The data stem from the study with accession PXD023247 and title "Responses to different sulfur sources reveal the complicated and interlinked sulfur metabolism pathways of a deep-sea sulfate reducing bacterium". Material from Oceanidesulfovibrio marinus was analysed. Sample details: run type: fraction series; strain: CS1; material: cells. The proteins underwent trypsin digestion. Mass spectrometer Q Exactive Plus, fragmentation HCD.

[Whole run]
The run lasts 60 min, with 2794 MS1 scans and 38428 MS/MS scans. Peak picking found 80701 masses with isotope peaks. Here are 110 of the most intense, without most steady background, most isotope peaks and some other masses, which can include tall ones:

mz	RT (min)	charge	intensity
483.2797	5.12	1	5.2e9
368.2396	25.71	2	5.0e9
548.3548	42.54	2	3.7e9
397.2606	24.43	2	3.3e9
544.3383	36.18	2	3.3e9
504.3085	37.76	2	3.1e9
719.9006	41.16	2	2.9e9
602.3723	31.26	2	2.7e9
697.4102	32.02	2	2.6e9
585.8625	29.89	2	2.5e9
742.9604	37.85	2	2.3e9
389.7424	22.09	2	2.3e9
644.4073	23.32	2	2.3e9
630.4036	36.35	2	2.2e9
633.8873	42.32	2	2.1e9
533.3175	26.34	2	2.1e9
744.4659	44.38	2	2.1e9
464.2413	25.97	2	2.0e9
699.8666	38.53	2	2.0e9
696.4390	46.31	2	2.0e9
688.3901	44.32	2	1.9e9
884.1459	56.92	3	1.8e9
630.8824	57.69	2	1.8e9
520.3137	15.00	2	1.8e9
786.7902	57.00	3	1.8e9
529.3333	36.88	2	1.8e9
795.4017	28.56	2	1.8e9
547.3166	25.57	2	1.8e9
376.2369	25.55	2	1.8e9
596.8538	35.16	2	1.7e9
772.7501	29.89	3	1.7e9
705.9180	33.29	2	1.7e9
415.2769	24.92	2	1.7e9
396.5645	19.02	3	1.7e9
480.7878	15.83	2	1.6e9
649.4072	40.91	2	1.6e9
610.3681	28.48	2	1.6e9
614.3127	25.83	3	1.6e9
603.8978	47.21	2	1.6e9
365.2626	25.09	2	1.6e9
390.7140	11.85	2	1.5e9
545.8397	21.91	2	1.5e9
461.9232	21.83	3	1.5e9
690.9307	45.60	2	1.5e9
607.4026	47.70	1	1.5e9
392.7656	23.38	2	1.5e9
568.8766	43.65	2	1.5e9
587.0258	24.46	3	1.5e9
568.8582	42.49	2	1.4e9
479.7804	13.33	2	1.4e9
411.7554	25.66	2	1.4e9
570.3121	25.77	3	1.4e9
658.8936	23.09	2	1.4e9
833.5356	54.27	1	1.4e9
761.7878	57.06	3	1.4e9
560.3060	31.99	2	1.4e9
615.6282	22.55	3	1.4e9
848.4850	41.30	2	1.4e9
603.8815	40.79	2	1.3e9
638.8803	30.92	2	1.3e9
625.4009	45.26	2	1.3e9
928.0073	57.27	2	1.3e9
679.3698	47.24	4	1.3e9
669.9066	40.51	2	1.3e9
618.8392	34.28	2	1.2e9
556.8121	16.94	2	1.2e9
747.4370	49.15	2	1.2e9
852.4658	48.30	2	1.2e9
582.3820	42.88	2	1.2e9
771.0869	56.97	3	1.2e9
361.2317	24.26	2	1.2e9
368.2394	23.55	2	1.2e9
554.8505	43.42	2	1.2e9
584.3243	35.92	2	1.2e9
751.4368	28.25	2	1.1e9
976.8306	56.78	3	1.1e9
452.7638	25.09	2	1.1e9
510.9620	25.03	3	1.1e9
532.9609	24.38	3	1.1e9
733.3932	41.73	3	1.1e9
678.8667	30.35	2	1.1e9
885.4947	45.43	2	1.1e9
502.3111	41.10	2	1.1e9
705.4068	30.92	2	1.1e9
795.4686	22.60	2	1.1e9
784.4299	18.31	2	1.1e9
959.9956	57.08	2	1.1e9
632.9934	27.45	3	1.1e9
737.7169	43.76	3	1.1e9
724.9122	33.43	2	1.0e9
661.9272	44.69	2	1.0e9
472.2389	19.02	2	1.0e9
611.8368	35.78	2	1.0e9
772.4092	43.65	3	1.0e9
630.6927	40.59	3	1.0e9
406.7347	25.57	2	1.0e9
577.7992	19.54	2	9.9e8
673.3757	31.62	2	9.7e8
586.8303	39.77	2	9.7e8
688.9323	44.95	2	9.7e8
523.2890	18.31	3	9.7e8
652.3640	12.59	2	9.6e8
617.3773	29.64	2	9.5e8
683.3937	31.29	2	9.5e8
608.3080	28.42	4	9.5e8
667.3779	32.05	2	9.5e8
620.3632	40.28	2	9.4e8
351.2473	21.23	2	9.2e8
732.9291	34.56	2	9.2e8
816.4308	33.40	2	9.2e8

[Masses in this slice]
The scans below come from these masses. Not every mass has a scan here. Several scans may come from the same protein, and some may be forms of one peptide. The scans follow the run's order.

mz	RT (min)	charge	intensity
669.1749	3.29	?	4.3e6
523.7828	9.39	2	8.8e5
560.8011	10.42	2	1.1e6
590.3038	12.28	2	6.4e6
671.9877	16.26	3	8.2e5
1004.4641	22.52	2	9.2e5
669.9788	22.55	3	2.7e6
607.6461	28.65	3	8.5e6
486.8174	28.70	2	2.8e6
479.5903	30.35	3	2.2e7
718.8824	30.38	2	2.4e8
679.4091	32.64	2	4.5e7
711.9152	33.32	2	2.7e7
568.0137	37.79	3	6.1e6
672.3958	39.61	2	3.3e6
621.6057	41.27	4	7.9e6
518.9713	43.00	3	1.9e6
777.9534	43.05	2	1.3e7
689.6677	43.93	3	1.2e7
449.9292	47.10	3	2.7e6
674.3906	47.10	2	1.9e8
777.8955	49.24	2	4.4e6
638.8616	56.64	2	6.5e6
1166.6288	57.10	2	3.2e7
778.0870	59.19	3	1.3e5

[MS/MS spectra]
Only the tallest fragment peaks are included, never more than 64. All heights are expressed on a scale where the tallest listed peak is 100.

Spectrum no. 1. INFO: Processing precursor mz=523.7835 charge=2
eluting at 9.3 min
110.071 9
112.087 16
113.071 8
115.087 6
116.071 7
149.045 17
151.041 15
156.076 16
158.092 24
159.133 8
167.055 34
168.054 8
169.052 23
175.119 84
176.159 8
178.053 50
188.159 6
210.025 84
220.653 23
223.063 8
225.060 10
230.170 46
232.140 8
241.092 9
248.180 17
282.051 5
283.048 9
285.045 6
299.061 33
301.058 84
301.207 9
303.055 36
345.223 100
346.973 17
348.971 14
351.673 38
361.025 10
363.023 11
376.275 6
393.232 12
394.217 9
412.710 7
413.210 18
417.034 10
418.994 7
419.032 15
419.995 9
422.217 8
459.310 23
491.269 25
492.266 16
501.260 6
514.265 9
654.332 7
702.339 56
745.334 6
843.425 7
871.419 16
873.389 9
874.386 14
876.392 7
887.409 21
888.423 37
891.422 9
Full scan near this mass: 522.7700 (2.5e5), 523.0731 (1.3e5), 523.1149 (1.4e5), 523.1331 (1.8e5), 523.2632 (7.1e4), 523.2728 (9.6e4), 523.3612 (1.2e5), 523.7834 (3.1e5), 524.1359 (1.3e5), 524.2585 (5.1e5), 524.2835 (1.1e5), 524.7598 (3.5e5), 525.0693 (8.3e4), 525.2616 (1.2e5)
Ranking:
#1 [TMT6plex]-YGHDIGR (0.90)
Fragment assignments:
ion	m/z
y3	345.223
y1	175.119
b4	702.339
intact tag	230.170
b4^2+	351.673
y1-NH3	158.092
imm. R-NH3	112.087
b1	393.232
imm. H	110.071
y2	232.140
y6	654.332

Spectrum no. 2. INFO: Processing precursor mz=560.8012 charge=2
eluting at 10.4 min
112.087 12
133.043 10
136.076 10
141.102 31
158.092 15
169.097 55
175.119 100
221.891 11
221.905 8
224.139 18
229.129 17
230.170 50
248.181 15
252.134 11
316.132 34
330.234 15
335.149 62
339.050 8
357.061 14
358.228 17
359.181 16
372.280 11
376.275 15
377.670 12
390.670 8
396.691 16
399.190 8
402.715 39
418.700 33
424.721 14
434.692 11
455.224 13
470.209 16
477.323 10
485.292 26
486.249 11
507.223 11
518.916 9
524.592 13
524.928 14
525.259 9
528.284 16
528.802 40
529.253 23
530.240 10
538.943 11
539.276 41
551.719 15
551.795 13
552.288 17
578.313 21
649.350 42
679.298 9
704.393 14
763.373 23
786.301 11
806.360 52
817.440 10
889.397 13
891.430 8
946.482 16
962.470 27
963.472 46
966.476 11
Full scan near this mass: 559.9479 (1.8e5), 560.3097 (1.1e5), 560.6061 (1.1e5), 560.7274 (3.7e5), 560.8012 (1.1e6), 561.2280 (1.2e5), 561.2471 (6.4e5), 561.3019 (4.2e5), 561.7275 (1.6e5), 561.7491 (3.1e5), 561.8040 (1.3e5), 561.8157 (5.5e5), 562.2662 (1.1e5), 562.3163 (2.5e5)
Ranking:
#1 [TMT6plex]-QGYAPAER (0.98)
Fragment assignments:
ion	m/z
y1	175.119
intact tag	230.170
b4	649.350
y7	763.373
b3	578.313
b1	358.228
precursor-NH3^2+	552.288
b7	946.482
y1-NH3	158.092
a1	330.234
precursor-H2O^2+	551.795
y4-NH3	455.224
imm. R-NH3	112.087
imm. Y	136.076
b6	817.440

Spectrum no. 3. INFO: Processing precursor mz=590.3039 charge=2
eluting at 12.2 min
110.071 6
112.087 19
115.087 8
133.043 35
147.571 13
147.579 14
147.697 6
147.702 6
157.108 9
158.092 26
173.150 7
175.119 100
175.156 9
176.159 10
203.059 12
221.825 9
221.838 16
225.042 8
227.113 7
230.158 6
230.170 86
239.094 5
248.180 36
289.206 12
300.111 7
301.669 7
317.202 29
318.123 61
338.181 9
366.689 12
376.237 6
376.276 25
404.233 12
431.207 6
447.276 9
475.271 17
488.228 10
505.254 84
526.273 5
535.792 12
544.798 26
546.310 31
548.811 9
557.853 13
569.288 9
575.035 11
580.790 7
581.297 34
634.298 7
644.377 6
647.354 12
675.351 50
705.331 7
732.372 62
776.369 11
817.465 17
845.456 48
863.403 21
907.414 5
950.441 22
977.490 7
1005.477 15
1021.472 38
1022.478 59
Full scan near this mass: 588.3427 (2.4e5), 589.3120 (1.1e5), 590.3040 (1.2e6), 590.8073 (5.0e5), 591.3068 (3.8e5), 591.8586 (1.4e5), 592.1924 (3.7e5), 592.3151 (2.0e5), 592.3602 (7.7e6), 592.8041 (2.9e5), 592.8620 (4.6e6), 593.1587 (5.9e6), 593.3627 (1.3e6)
Ranking:
#1 [TMT6plex]-SSAAEGLC[Carbamidomethyl]R (0.99)
Fragment assignments:
ion	m/z
y1	175.119
intact tag	230.170
y4	505.254
b6	732.372
y2-NH3	318.123
b5	675.351
b7	845.456
imm. C(cam)	133.043
precursor-H2O^2+	581.297
b4	546.310
b1	317.202
y1-NH3	158.092
y8	863.403
imm. R-NH3	112.087
b3	475.271
a7	817.465
b8	1005.477
b2	404.233
a5	647.354
a1	289.206
y7	776.369
y4-NH3	488.228
a3	447.276
y1-H2O	157.108
a8	977.490
y5	634.298
y6	705.331
y3-NH3	431.207
a2	376.237

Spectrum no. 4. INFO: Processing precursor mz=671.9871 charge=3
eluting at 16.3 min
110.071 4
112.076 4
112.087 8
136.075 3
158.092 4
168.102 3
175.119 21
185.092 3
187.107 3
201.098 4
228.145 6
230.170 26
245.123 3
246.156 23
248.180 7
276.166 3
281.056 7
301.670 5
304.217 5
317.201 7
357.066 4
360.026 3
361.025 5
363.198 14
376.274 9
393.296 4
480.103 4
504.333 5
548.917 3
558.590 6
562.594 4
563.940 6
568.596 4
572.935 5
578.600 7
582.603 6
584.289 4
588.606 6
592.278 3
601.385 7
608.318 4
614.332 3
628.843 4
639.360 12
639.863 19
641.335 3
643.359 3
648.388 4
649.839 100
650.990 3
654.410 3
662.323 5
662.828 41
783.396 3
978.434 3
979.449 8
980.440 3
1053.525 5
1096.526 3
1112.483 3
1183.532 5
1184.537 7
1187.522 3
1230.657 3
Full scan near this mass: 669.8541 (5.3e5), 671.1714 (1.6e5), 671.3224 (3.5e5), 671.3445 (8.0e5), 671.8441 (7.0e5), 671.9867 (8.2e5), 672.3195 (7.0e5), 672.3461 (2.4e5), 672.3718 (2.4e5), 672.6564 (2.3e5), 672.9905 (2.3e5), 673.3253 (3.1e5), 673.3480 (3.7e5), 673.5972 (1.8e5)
Ranking: no confident match

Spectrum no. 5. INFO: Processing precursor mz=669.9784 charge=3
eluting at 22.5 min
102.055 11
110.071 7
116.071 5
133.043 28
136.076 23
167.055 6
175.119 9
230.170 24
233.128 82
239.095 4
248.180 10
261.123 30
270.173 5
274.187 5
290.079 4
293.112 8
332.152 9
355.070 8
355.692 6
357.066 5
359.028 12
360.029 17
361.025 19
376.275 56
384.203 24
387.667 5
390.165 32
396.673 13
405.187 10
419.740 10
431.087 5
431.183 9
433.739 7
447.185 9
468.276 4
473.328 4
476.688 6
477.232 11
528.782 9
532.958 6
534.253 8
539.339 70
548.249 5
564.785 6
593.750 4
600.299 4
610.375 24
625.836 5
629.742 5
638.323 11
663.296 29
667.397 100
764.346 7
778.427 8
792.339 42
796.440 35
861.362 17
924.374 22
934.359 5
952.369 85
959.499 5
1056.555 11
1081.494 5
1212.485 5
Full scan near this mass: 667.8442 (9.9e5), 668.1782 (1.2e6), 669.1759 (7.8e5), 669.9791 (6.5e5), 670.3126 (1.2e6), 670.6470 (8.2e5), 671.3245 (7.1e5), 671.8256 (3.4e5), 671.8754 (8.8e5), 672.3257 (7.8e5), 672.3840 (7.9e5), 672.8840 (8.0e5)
Ranking:
#1 [TMT6plex]-SC[Carbamidomethyl]GEEC[Carbamidomethyl]PYEGAYK[TMT6plex] (0.99)
Fragment assignments:
ion	m/z
y4	667.397
b6	952.369
int. PY-CO	233.128
y2	539.339
y1	376.275
b5	792.339
y5	796.440
int. PYE	390.165
int. PY	261.123
b4	663.296
imm. C(cam)	133.043
y3	610.375
intact tag	230.170
imm. Y	136.076
a6	924.374
imm. E	102.055
y7	1056.555
b2	477.232
y7^2+	528.782
int. PYEG	447.185
y5-H2O	778.427
int. YE	293.112
b3	534.253
a5	764.346
b6-H2O	934.359
b8	1212.485
y2^2+	270.173
y6	959.499
int. EC[Carbamidomethyl]	290.079

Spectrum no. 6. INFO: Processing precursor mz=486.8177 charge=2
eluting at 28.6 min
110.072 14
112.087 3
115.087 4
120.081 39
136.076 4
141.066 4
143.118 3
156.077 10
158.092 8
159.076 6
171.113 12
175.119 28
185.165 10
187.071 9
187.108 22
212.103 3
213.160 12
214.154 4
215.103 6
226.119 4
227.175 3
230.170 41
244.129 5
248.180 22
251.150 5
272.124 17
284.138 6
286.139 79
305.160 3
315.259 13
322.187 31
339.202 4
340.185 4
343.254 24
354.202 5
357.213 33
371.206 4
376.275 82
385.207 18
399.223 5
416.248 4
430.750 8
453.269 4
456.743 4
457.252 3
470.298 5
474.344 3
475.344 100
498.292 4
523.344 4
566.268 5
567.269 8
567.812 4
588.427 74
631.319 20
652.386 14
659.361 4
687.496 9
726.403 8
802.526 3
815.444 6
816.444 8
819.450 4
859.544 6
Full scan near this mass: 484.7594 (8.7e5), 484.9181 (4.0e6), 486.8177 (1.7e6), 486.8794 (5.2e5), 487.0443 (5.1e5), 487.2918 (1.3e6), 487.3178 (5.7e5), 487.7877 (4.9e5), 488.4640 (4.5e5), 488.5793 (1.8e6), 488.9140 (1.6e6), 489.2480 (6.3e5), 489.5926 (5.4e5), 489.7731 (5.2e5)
Ranking:
#1 LGDVLVK[TMT6plex] (0.99)
Fragment assignments:
ion	m/z
y2	475.344
y1	376.275
b3	286.139
y3	588.427
intact tag	230.170
a4	357.213
int. DV-CO	187.108
b4	385.207
int. GDV	272.124
int. VL	213.160
b2	171.113
int. VL-CO	185.165
y4	687.496
int. DV	215.103
y6	859.544
a5	470.298
b5	498.292
a2	143.118
y5	802.526

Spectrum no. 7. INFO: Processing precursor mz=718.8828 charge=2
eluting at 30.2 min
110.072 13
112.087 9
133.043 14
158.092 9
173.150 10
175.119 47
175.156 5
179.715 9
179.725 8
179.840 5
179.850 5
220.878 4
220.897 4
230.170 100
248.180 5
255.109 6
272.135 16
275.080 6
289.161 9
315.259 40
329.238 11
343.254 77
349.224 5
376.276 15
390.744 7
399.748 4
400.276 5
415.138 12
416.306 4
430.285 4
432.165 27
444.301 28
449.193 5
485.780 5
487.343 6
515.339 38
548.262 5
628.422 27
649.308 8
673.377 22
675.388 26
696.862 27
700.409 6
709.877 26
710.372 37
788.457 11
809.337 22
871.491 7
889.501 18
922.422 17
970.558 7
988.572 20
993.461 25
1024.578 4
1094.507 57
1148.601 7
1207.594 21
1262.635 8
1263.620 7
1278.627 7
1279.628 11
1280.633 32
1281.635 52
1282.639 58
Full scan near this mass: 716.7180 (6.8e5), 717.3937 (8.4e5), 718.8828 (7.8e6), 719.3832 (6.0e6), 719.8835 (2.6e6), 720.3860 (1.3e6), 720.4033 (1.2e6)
Ranking:
#1 [TMT6plex]-LTAIC[Carbamidomethyl]TVC[Carbamidomethyl]NR (0.99)
Fragment assignments:
ion	m/z
intact tag	230.170
b1	343.254
y9	1094.507
y1	175.119
a1	315.259
b3	515.339
precursor-NH3^2+	710.372
b2	444.301
y3-NH3	432.165
b4	628.422
precursor-H2O^2+	709.877
y8	993.461
y6	809.337
b7	988.572
b6	889.501
y7	922.422
y2-NH3	272.135
imm. C(cam)	133.043
b5	788.457
y1-NH3	158.092
imm. R-NH3	112.087
y2	289.161
y5	649.308
b9	1262.635
b7-H2O	970.558
b8	1148.601
b6-H2O	871.491
a3	487.343
int. C[Carbamidomethyl]N	275.080
y3	449.193
y4	548.262
a2	416.306

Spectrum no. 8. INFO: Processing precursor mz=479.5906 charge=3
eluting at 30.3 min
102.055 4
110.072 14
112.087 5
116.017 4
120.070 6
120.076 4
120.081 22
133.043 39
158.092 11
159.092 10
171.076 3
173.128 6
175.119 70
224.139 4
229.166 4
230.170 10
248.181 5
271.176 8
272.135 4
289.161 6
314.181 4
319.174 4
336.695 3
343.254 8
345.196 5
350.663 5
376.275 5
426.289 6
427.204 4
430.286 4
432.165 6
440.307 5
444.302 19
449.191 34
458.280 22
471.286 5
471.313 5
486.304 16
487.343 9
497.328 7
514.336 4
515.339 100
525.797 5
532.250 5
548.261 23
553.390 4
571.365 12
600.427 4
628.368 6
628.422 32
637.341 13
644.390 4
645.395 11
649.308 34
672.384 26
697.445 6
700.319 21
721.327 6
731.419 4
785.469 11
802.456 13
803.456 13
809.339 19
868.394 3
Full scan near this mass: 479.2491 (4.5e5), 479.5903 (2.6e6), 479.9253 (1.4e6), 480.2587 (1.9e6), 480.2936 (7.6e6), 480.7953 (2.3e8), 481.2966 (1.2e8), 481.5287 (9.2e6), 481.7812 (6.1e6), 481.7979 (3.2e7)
Same neutral mass as scan 7, at another charge and at about the same time. Shared peaks include that scan's b3, b4, y1, y2, y3, y4, y5 and y6.
Ranking:
#1 [TMT6plex]-LTAIC[Carbamidomethyl]TVC[Carbamidomethyl]NR (0.99)
Fragment assignments:
ion	m/z
b3	515.339
y1	175.119
imm. C(cam)	133.043
y5	649.308
y3	449.191
b4	628.422
y4	548.261
b2	444.302
y6	809.339
y1-NH3	158.092
intact tag	230.170
a3	487.343
b1	343.254
b3-H2O	497.328
y3-NH3	432.165
b2-H2O	426.289
y2	289.161
imm. R-NH3	112.087
a4	600.427
y2-NH3	272.135

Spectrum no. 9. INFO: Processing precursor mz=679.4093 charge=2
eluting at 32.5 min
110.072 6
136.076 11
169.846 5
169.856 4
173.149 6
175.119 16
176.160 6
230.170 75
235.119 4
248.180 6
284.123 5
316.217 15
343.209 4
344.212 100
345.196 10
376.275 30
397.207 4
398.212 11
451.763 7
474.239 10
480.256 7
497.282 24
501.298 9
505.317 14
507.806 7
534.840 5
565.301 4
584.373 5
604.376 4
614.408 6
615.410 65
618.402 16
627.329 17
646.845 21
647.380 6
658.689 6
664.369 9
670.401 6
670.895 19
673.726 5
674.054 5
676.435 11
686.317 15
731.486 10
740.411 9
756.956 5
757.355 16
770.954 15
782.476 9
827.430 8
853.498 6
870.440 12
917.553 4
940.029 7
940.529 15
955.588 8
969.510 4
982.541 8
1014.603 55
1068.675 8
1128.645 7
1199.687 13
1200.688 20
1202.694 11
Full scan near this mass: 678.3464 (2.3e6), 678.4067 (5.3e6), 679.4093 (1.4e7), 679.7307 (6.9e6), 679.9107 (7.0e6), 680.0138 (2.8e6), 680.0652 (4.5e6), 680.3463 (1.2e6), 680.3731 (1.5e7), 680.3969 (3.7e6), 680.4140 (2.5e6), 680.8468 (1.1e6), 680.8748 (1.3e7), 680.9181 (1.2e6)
Ranking:
#1 [TMT6plex]-NPGEILEK[TMT6plex] (0.99)
Fragment assignments:
ion	m/z
b1	344.212
intact tag	230.170
y7	1014.603
y1	376.275
precursor-NH3^2+	670.895
b4	627.329
y3	618.402
a1	316.217
y2	505.317
y4	731.486
b5	740.411
b7	982.541
y7^2+	507.806
precursor-H2O^2+	670.401
b6	853.498
int. PGE	284.123
y6	917.553
int. PGEI	397.207
Probable co-eluting peptide: [TMT6plex]-DEPDAIVLTK[TMT6plex]PPQR (3+), giving y1 175.119, b2 474.239, y4 497.282, b4 686.317, b5 757.355, b6 870.440, y6 955.588, b7 969.510, y7 1068.675

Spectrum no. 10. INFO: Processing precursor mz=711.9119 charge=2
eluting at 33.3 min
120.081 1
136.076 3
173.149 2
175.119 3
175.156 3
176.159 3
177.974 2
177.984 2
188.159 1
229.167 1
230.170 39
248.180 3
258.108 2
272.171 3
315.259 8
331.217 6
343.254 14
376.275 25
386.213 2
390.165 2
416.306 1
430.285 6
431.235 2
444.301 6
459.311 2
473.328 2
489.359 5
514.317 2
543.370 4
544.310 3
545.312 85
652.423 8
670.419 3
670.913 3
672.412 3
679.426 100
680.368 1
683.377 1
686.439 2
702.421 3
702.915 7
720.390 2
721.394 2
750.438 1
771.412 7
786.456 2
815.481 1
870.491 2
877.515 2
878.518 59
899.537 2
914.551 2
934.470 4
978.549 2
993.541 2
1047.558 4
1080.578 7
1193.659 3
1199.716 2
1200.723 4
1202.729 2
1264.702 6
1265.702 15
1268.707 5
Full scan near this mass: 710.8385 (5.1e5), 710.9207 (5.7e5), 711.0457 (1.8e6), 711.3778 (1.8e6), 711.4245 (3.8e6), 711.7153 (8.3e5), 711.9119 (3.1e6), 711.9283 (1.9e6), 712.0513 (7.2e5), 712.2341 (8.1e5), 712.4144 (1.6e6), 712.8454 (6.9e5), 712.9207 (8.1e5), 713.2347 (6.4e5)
Ranking:
#1 [TMT6plex]-LSDPEYIK[TMT6plex] (0.90)
Fragment assignments:
ion	m/z
b3	545.312
y5	878.518
intact tag	230.170
y1	376.275
b1	343.254
y3	652.423
a1	315.259
b5	771.412
precursor-H2O^2+	702.915
y7	1080.578
b2	430.285
y2	489.359
b6	934.470
b7	1047.558
imm. Y	136.076
y6	993.541
int. PEY	390.165

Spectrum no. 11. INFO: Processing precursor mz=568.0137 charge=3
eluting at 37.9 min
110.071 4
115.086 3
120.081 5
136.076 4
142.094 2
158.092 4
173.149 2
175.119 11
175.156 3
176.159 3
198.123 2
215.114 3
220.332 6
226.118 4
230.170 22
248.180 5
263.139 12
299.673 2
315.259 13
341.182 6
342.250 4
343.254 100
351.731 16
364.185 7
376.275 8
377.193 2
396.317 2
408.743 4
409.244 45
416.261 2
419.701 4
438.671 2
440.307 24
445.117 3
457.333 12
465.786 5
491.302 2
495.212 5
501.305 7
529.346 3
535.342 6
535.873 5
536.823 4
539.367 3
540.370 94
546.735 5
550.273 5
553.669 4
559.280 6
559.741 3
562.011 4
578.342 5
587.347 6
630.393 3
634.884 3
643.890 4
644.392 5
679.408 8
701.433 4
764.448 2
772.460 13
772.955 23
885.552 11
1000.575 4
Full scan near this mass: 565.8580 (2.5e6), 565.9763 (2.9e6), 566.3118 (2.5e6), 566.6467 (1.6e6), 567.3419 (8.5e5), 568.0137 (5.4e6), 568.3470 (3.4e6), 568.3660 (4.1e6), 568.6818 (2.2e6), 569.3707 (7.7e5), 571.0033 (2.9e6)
Ranking:
#1 [TMT6plex]-K[TMT6plex]N[Deamidated]DLAATLALGR (0.99)
Fragment assignments:
ion	m/z
b3^2+	409.244
intact tag	230.170
b2^2+	351.731
y8	772.460
y1	175.119
y9	885.552
b9^2+	679.408
b5^2+	501.305
b7^2+	587.347
b4^2+	465.786
b7-H2O^2+	578.342
b8^2+ 13C	644.392
y10	1000.575
precursor-H2O^3+	562.011
y7	701.433
b8^2+	643.890
b6^2+	536.823
y1-NH3	158.092
y6	630.393
b8-H2O^2+	634.884
y2-NH3	215.114
y5	529.346
y4	416.261

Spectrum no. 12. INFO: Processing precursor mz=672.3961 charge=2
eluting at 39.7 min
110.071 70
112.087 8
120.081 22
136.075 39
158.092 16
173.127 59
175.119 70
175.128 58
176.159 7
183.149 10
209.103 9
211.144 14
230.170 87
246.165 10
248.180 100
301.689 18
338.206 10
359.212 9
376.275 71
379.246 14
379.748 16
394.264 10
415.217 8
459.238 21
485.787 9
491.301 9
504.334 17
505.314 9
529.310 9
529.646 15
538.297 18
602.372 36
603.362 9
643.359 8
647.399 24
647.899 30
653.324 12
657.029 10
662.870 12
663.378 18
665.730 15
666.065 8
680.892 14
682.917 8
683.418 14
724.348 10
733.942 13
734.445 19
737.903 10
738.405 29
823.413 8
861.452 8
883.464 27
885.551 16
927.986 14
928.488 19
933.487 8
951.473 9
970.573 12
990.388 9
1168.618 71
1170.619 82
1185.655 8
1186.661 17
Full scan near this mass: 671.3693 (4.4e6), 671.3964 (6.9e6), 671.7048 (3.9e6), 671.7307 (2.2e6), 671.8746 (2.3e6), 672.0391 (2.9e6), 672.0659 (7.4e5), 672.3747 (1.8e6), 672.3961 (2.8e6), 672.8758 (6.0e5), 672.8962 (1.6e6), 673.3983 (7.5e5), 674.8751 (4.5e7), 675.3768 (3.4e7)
Ranking:
#1 [TMT6plex]-NDLAATLALGR (0.90)
Fragment assignments:
ion	m/z
intact tag	230.170
y1	175.119
b2	459.238
precursor-H2O^2+	663.378
y9	885.551
y1-NH3	158.092
y7-H2O	683.418
b4	643.359
imm. R-NH3	112.087

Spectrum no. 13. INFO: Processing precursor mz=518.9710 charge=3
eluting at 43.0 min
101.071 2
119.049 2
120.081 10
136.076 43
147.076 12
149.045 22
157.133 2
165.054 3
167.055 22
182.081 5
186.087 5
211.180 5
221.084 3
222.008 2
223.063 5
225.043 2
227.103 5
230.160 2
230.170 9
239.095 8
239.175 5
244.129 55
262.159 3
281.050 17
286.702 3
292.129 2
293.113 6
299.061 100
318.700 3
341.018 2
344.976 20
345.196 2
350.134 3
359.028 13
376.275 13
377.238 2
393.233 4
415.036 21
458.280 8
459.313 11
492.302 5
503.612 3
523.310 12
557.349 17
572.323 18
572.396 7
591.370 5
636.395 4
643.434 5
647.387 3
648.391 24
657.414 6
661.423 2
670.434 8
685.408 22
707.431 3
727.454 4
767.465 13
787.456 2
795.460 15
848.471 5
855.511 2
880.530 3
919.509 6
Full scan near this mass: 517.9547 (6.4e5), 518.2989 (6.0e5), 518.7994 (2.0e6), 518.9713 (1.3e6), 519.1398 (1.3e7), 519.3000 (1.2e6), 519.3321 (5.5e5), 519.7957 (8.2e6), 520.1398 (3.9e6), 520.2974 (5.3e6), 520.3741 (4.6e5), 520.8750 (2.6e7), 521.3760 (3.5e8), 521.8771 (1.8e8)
Ranking:
#1 [TMT6plex]-LDNIYALM[Oxidation]K[TMT6plex] (0.99)
Fragment assignments:
ion	m/z
imm. Y	136.076
b4	685.408
b3	572.323
y1	376.275
y2	523.310
y2-CH4SO	459.313
intact tag	230.170
b2	458.280
y3-CH4SO	572.396
b6	919.509
a4	657.414
y4-CH4SO	643.434
b5	848.471
y3	636.395
y3^2+	318.700
y4	707.431
y2^2+	262.159
y3-CH4SO^2+	286.702
y2-CH4SO^2+	230.160

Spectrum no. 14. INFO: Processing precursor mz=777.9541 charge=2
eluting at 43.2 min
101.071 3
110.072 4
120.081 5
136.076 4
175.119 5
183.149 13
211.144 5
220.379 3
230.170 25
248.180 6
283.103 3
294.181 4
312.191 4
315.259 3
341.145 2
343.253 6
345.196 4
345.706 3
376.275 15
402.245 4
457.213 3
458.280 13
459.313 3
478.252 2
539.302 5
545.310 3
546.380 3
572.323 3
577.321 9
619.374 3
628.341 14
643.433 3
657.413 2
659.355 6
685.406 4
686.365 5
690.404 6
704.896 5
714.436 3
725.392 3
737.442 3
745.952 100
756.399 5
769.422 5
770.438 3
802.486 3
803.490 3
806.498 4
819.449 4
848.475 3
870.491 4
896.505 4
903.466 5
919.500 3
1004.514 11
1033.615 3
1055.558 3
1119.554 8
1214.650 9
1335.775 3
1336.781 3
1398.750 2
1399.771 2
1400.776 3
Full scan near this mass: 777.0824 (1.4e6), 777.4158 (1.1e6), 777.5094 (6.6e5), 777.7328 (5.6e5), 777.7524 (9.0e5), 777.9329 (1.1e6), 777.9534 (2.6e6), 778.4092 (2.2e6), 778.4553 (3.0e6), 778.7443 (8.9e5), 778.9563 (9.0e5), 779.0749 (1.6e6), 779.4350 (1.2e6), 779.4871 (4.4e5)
Same neutral mass as scan 13, at another charge and at about the same time. Recurring here: that scan's b2, b3, b4, b5, b6 and y1.
Ranking:
#1 [TMT6plex]-LDNIYALM[Oxidation]K[TMT6plex] (0.99)
Fragment assignments:
ion	m/z
precursor-CH4SO^2+	745.952
intact tag	230.170
y1	376.275
b2	458.280
y4-NH3	690.404
b1	343.253
b4	685.406
y5	870.491
imm. Y	136.076
y5-CH4SO	806.498
b6	919.500
y7-CH4SO	1033.615
y2-CH4SO	459.313
b3	572.323
y4-NH3^2+	345.706
a1	315.259
b5	848.475
y4-CH4SO	643.433
a4	657.413

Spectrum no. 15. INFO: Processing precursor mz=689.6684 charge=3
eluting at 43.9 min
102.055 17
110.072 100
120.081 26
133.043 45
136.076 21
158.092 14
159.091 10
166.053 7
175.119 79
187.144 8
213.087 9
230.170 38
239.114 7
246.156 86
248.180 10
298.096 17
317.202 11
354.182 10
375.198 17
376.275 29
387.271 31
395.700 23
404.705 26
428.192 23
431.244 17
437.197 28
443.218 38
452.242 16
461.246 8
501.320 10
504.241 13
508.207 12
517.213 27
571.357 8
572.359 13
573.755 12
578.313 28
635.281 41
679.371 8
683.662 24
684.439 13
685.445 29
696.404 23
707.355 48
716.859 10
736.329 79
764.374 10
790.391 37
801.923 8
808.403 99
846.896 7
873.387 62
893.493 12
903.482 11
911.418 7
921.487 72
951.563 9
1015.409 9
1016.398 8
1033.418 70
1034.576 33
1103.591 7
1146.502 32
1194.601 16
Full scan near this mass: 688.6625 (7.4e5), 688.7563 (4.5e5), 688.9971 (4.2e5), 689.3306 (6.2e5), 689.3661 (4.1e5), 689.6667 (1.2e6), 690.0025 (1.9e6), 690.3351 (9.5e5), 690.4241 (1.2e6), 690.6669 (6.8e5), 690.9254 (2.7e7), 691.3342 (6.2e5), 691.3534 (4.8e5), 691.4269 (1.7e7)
Ranking:
#1 [TMT6plex]-SNFETIIC[Carbamidomethyl]HTMEEAR (0.99)
Fragment assignments:
ion	m/z
imm. H	110.072
b5	808.403
y2	246.156
y6	736.329
y1	175.119
b6	921.487
y8	1033.418
y7	873.387
b4	707.355
imm. C(cam)	133.043
y5	635.281
intact tag	230.170
b5-H2O	790.391
b7	1034.576
y9	1146.502
y7^2+	437.197
b3	578.313
y8^2+	517.213
imm. F	120.081
precursor-H2O^3+	683.662
y7-H2O^2+	428.192
int. C[Carbamidomethyl]H	298.096
b2	431.244
y3	375.198
imm. E	102.055
b8	1194.601
y1-NH3	158.092
y4	504.241
a6	893.493
y8-H2O^2+	508.207
y9^2+	573.755
b1	317.202
b6-H2O	903.482
b10^2+	716.859
y8-H2O	1015.409
y8-NH3	1016.398
b12^2+	846.896
int. HT	239.114
b13^2+	911.418

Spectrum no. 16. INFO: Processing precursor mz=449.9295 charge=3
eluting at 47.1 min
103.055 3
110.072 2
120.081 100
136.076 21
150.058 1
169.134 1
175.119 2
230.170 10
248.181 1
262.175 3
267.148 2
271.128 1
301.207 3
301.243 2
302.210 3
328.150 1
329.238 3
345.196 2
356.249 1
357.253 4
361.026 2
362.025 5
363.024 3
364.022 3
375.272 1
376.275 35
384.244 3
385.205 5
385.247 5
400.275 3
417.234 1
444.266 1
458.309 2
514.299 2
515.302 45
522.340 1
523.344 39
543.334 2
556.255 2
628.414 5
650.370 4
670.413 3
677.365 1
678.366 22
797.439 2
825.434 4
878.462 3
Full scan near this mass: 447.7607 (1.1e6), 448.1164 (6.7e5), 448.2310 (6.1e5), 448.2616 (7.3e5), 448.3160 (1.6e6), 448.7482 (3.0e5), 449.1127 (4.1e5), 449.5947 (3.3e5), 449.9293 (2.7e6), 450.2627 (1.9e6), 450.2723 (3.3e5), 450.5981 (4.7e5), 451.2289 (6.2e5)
Ranking:
#1 [TMT6plex]-VADYFFK[TMT6plex] (0.98)
Fragment assignments:
ion	m/z
imm. F	120.081
b3	515.302
y2	523.344
y1	376.275
b4	678.366
imm. Y	136.076
intact tag	230.170
b5	825.434
a4	650.370
y3	670.413
y2^2+	262.175
b1	329.238
b2	400.275
a1	301.243
a5	797.439

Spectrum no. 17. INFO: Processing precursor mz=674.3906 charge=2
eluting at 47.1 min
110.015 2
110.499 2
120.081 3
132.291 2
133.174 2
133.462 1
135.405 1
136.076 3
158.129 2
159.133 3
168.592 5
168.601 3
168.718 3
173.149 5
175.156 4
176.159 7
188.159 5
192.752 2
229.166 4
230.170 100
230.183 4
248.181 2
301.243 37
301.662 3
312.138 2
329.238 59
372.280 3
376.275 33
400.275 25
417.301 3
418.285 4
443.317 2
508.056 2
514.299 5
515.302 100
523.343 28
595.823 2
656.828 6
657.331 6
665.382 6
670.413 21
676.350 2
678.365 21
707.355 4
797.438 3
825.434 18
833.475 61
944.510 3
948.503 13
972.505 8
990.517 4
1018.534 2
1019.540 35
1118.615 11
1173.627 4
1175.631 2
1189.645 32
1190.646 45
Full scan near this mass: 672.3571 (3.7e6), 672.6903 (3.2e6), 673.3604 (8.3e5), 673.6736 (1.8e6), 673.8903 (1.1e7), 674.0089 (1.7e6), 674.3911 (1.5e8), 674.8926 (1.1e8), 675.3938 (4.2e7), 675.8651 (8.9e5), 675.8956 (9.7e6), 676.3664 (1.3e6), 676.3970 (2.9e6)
The same neutral mass as scan 16, in a different charge state and at about the same time. Recurring here: that scan's b1, b2, b3, b4, b5, y1, y2 and y3.
Ranking:
#1 [TMT6plex]-VADYFFK[TMT6plex] (0.99)
Fragment assignments:
ion	m/z
intact tag	230.170
b3	515.302
y4	833.475
b1	329.238
a1	301.243
y6	1019.540
y1	376.275
y2	523.343
b2	400.275
b4	678.365
y3	670.413
b5	825.434
y5	948.503
b6	972.505
precursor-H2O^2+	665.382
a2	372.280
a5	797.438
a6	944.510
imm. F	120.081
imm. Y	136.076

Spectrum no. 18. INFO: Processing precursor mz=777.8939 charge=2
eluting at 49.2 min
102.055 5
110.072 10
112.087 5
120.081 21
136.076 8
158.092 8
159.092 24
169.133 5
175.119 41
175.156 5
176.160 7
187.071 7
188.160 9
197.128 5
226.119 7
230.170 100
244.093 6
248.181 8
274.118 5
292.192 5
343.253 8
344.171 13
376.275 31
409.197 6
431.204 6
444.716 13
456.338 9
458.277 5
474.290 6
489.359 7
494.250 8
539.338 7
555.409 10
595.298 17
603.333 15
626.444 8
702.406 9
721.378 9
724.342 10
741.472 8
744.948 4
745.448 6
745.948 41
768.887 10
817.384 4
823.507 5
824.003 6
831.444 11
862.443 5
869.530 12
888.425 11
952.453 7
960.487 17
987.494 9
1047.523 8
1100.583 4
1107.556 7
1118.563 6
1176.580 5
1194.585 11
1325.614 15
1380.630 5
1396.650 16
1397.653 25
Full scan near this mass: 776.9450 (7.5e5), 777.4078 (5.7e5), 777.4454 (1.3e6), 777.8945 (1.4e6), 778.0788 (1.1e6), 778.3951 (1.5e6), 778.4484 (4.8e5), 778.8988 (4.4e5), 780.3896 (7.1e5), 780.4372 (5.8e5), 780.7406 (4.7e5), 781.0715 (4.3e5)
Ranking:
#1 [TMT6plex]-PFEVEEFSWR (0.99)
Fragment assignments:
ion	m/z
intact tag	230.170
y1	175.119
imm. W	159.092
imm. F	120.081
b6	960.487
y4	595.298
b3	603.333
y2-NH3	344.171
b5	831.444
b8	1194.585
y5	724.342
precursor-H2O^2+	768.887
b4	702.406
y1-NH3	158.092
y7	952.453
b7	1107.556
b2	474.290
y3-NH3	431.204
b8-H2O	1176.580
imm. E	102.055
imm. R-NH3	112.087

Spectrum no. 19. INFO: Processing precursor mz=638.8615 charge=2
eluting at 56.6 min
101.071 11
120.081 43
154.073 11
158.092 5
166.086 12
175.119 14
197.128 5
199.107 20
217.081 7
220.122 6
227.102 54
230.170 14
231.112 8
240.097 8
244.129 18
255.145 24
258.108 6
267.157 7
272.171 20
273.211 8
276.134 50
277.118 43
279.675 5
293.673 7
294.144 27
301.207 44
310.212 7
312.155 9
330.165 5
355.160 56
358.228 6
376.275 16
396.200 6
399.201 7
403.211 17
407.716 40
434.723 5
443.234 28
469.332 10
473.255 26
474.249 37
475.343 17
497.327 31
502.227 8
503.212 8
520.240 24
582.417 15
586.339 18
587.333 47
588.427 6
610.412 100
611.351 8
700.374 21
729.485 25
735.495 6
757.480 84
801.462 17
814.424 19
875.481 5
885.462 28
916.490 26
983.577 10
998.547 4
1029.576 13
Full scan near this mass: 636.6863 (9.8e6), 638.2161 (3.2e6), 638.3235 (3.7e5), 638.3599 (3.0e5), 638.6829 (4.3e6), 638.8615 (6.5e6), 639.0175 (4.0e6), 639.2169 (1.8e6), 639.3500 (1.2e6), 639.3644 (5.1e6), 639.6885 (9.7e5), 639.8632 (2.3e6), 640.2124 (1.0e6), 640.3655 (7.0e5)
Ranking:
#1 [TMT6plex]-APVLFPEQF (0.99)
Fragment assignments:
ion	m/z
b4	610.412
b5	757.480
int. PEQ	355.160
y2-H2O	276.134
b1	301.207
imm. F	120.081
y2-NH3	277.118
b3	497.327
y2	294.144
a5	729.485
y4	520.240
a4	582.417
intact tag	230.170
y1	166.086
imm. Q	101.071
a3	469.332
b7	983.577
y4-H2O	502.227
a1	273.211
y4-NH3	503.212
int. PVL	310.212

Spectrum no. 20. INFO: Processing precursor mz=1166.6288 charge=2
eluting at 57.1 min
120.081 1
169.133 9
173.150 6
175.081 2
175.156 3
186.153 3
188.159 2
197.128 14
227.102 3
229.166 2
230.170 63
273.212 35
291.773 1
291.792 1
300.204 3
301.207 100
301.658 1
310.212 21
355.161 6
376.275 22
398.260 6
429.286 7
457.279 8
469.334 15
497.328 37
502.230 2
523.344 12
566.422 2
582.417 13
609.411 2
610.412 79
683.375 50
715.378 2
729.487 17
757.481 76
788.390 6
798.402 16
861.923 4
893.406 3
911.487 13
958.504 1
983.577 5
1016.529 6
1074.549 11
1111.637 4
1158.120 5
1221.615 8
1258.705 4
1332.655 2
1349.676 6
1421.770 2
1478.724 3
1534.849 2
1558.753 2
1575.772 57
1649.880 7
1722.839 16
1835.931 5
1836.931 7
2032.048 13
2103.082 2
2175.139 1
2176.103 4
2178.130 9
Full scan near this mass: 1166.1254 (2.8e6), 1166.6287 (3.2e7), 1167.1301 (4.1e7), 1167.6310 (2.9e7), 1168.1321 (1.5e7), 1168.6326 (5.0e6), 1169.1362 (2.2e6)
Relative to scan 19, the neutral mass is about 1055.53 Da heavier. Recurring here: that scan's b1, b3, b4, b5 and b7. Shifted by that mass: scan 19's y1 to 1221.615 (y7 here), y2 to 1349.676 (y8 here), y4 to 1575.772 (y10 here).
Ranking:
#1 [TMT6plex]-APVLFPEQFYLDC[Carbamidomethyl]FK[TMT6plex] (0.99)
Fragment assignments:
ion	m/z
b1	301.207
b4	610.412
b5	757.481
intact tag	230.170
y10	1575.772
y3	683.375
b3	497.328
a1	273.212
y1	376.275
int. PVL	310.212
a5	729.487
y11	1722.839
y4	798.402
a3	469.334
int. PV	197.128
y14	2032.048
y5	911.487
a4	582.417
y2	523.344
y6	1074.549
int. PV-CO	169.133
y7	1221.615
int. PVLF	457.279
y12 13C	1836.931
b12	1649.880
b2	398.260
y14^2+	1016.529
int. PEQ	355.161
y8	1349.676
y10^2+	788.390
y12	1835.931
precursor-NH3^2+	1158.120
b7	983.577
b9	1258.705
b8	1111.637
y11^2+	861.923
y9	1478.724
int. PE	227.102
int. FPEQ	502.230
b11	1534.849
b10	1421.770
y10-NH3	1558.753
y8-NH3	1332.655
imm. F	120.081

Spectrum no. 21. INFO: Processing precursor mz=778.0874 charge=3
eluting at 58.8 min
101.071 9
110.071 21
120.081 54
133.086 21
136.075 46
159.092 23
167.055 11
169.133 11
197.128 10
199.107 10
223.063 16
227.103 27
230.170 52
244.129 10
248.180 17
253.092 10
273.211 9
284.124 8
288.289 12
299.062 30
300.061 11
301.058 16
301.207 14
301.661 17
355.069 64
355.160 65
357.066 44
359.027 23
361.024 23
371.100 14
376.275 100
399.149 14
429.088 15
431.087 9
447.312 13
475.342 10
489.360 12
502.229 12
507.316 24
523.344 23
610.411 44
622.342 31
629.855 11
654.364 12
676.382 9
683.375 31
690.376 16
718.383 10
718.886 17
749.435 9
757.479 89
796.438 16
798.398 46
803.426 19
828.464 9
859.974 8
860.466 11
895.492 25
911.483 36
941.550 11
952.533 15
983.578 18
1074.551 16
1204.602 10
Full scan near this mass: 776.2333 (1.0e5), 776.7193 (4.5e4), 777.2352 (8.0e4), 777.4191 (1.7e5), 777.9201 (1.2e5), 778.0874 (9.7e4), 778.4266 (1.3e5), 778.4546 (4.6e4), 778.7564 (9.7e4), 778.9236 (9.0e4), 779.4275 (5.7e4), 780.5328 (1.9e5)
The same neutral mass as scan 20, in a different charge state, but 2 min later. Shared peaks include that scan's b5, b7, y1, y2, y3, y4, y5 and y6.
Ranking:
#1 [TMT6plex]-APVLFPEQFYLDC[Carbamidomethyl]FK[TMT6plex] (0.99)
Fragment assignments:
ion	m/z
y1	376.275
b5	757.479
int. PEQ	355.160
imm. F	120.081
intact tag	230.170
imm. Y	136.075
y4	798.398
b4	610.411
y5	911.483
y3	683.375
y2	523.344
b7	983.578
y6	1074.551
b1	301.207
int. FPEQ	502.229
imm. Q	101.071
a1	273.211

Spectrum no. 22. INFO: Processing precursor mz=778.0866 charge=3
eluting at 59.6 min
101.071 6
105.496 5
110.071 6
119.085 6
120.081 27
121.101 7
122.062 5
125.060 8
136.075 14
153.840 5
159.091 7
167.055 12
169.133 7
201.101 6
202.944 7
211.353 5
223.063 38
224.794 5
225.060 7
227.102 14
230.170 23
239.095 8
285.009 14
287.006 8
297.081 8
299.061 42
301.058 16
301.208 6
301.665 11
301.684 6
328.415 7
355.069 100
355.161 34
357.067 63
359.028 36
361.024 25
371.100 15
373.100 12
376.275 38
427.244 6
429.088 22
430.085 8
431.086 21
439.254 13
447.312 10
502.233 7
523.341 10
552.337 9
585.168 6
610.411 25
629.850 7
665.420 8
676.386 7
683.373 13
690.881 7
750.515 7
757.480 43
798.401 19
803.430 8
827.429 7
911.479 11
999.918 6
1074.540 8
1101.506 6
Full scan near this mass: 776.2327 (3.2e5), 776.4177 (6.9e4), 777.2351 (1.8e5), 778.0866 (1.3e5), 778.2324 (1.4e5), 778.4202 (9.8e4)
The same precursor as scan 21. Shared peaks include that scan's b4, b5, y1, y2, y3, y4, y5 and y6.
Ranking:
#1 [TMT6plex]-APVLFPEQFYLDC[Carbamidomethyl]FK[TMT6plex] (0.99)
Fragment assignments:
ion	m/z
b5	757.480
y1	376.275
int. PEQ	355.161
imm. F	120.081
b4	610.411
intact tag	230.170
y4	798.401
imm. Y	136.075
y3	683.373
y5	911.479
y2	523.341
y6	1074.540
imm. Q	101.071
b1	301.208

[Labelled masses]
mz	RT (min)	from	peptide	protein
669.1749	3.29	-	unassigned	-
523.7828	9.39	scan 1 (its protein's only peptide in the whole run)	[TMT6plex]-YGHDIGR	SAF domain-containing protein (A0A6P1ZNK7) (rests on one peptide)
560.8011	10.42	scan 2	[TMT6plex]-QGYAPAER	SEL1-like repeat protein (A0ABX6NC54)
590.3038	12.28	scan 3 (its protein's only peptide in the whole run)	[TMT6plex]-SSAAEGLC[Carbamidomethyl]R	DNA repair protein RecN (A0ABX6NF48) (rests on one peptide)
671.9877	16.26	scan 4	unassigned	-
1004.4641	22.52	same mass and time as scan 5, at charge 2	[TMT6plex]-SC[Carbamidomethyl]GEEC[Carbamidomethyl]PYEGAYK[TMT6plex]	Hydrogenase iron-sulfur subunit (A0A6P1ZGL7)
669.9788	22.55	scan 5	[TMT6plex]-SC[Carbamidomethyl]GEEC[Carbamidomethyl]PYEGAYK[TMT6plex]	Hydrogenase iron-sulfur subunit (A0A6P1ZGL7)
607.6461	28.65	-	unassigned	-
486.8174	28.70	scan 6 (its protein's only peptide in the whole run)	LGDVLVK[TMT6plex]	Nitrite/sulphite reductase 4Fe-4S domain-containing protein (A0A6P1ZAF3) (rests on one peptide)
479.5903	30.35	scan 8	[TMT6plex]-LTAIC[Carbamidomethyl]TVC[Carbamidomethyl]NR	Hydrogenase iron-sulfur subunit (A0A6P1ZGL7)
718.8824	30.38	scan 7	[TMT6plex]-LTAIC[Carbamidomethyl]TVC[Carbamidomethyl]NR	Hydrogenase iron-sulfur subunit (A0A6P1ZGL7)
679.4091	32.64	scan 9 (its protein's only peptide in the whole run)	[TMT6plex]-NPGEILEK[TMT6plex]	Chromosome partitioning protein ParA (A0A6P1ZQX6) (rests on one peptide)
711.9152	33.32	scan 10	[TMT6plex]-LSDPEYIK[TMT6plex]	SEL1-like repeat protein (A0ABX6NC54)
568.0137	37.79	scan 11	[TMT6plex]-K[TMT6plex]N[Deamidated]DLAATLALGR	SEL1-like repeat protein (A0ABX6NC54)
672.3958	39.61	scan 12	[TMT6plex]-NDLAATLALGR	SEL1-like repeat protein (A0ABX6NC54)
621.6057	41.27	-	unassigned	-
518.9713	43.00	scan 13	[TMT6plex]-LDNIYALM[Oxidation]K[TMT6plex]	Hydrogenase iron-sulfur subunit (A0A6P1ZGL7)
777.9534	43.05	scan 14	[TMT6plex]-LDNIYALM[Oxidation]K[TMT6plex]	Hydrogenase iron-sulfur subunit (A0A6P1ZGL7)
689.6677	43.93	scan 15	[TMT6plex]-SNFETIIC[Carbamidomethyl]HTMEEAR	Response regulator (A0A6P1ZK73)
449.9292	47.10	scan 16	[TMT6plex]-VADYFFK[TMT6plex]	Response regulator (A0A6P1ZK73)
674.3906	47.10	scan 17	[TMT6plex]-VADYFFK[TMT6plex]	Response regulator (A0A6P1ZK73)
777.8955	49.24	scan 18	[TMT6plex]-PFEVEEFSWR	Response regulator (A0A6P1ZK73)
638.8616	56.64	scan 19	[TMT6plex]-APVLFPEQF	Hydrogenase iron-sulfur subunit (A0A6P1ZGL7)
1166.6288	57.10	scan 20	[TMT6plex]-APVLFPEQFYLDC[Carbamidomethyl]FK[TMT6plex]	Hydrogenase iron-sulfur subunit (A0A6P1ZGL7)
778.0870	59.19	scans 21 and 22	[TMT6plex]-APVLFPEQFYLDC[Carbamidomethyl]FK[TMT6plex]	Hydrogenase iron-sulfur subunit (A0A6P1ZGL7)

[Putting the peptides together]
- Scans 2, 10, 11 and 12: 4 peptides of SEL1-like repeat protein (E8L03_04205, A0ABX6NC54). These scans cover residues 93-100, 130-141 and 173-180 of its 257 residues.
- Scans 5, 7, 8, 13, 14, 19, 20, 21 and 22: 5 peptides of Hydrogenase iron-sulfur subunit (DQK91_16365, A0A6P1ZGL7). These scans cover residues 46-60, 70-82, 88-96 and 107-116 of its 138 residues.
- Scans 15, 16, 17 and 18: 3 peptides of Response regulator (DQK91_04805, A0A6P1ZK73). These scans cover residues 29-43, 100-106 and 232-241 of its 263 residues.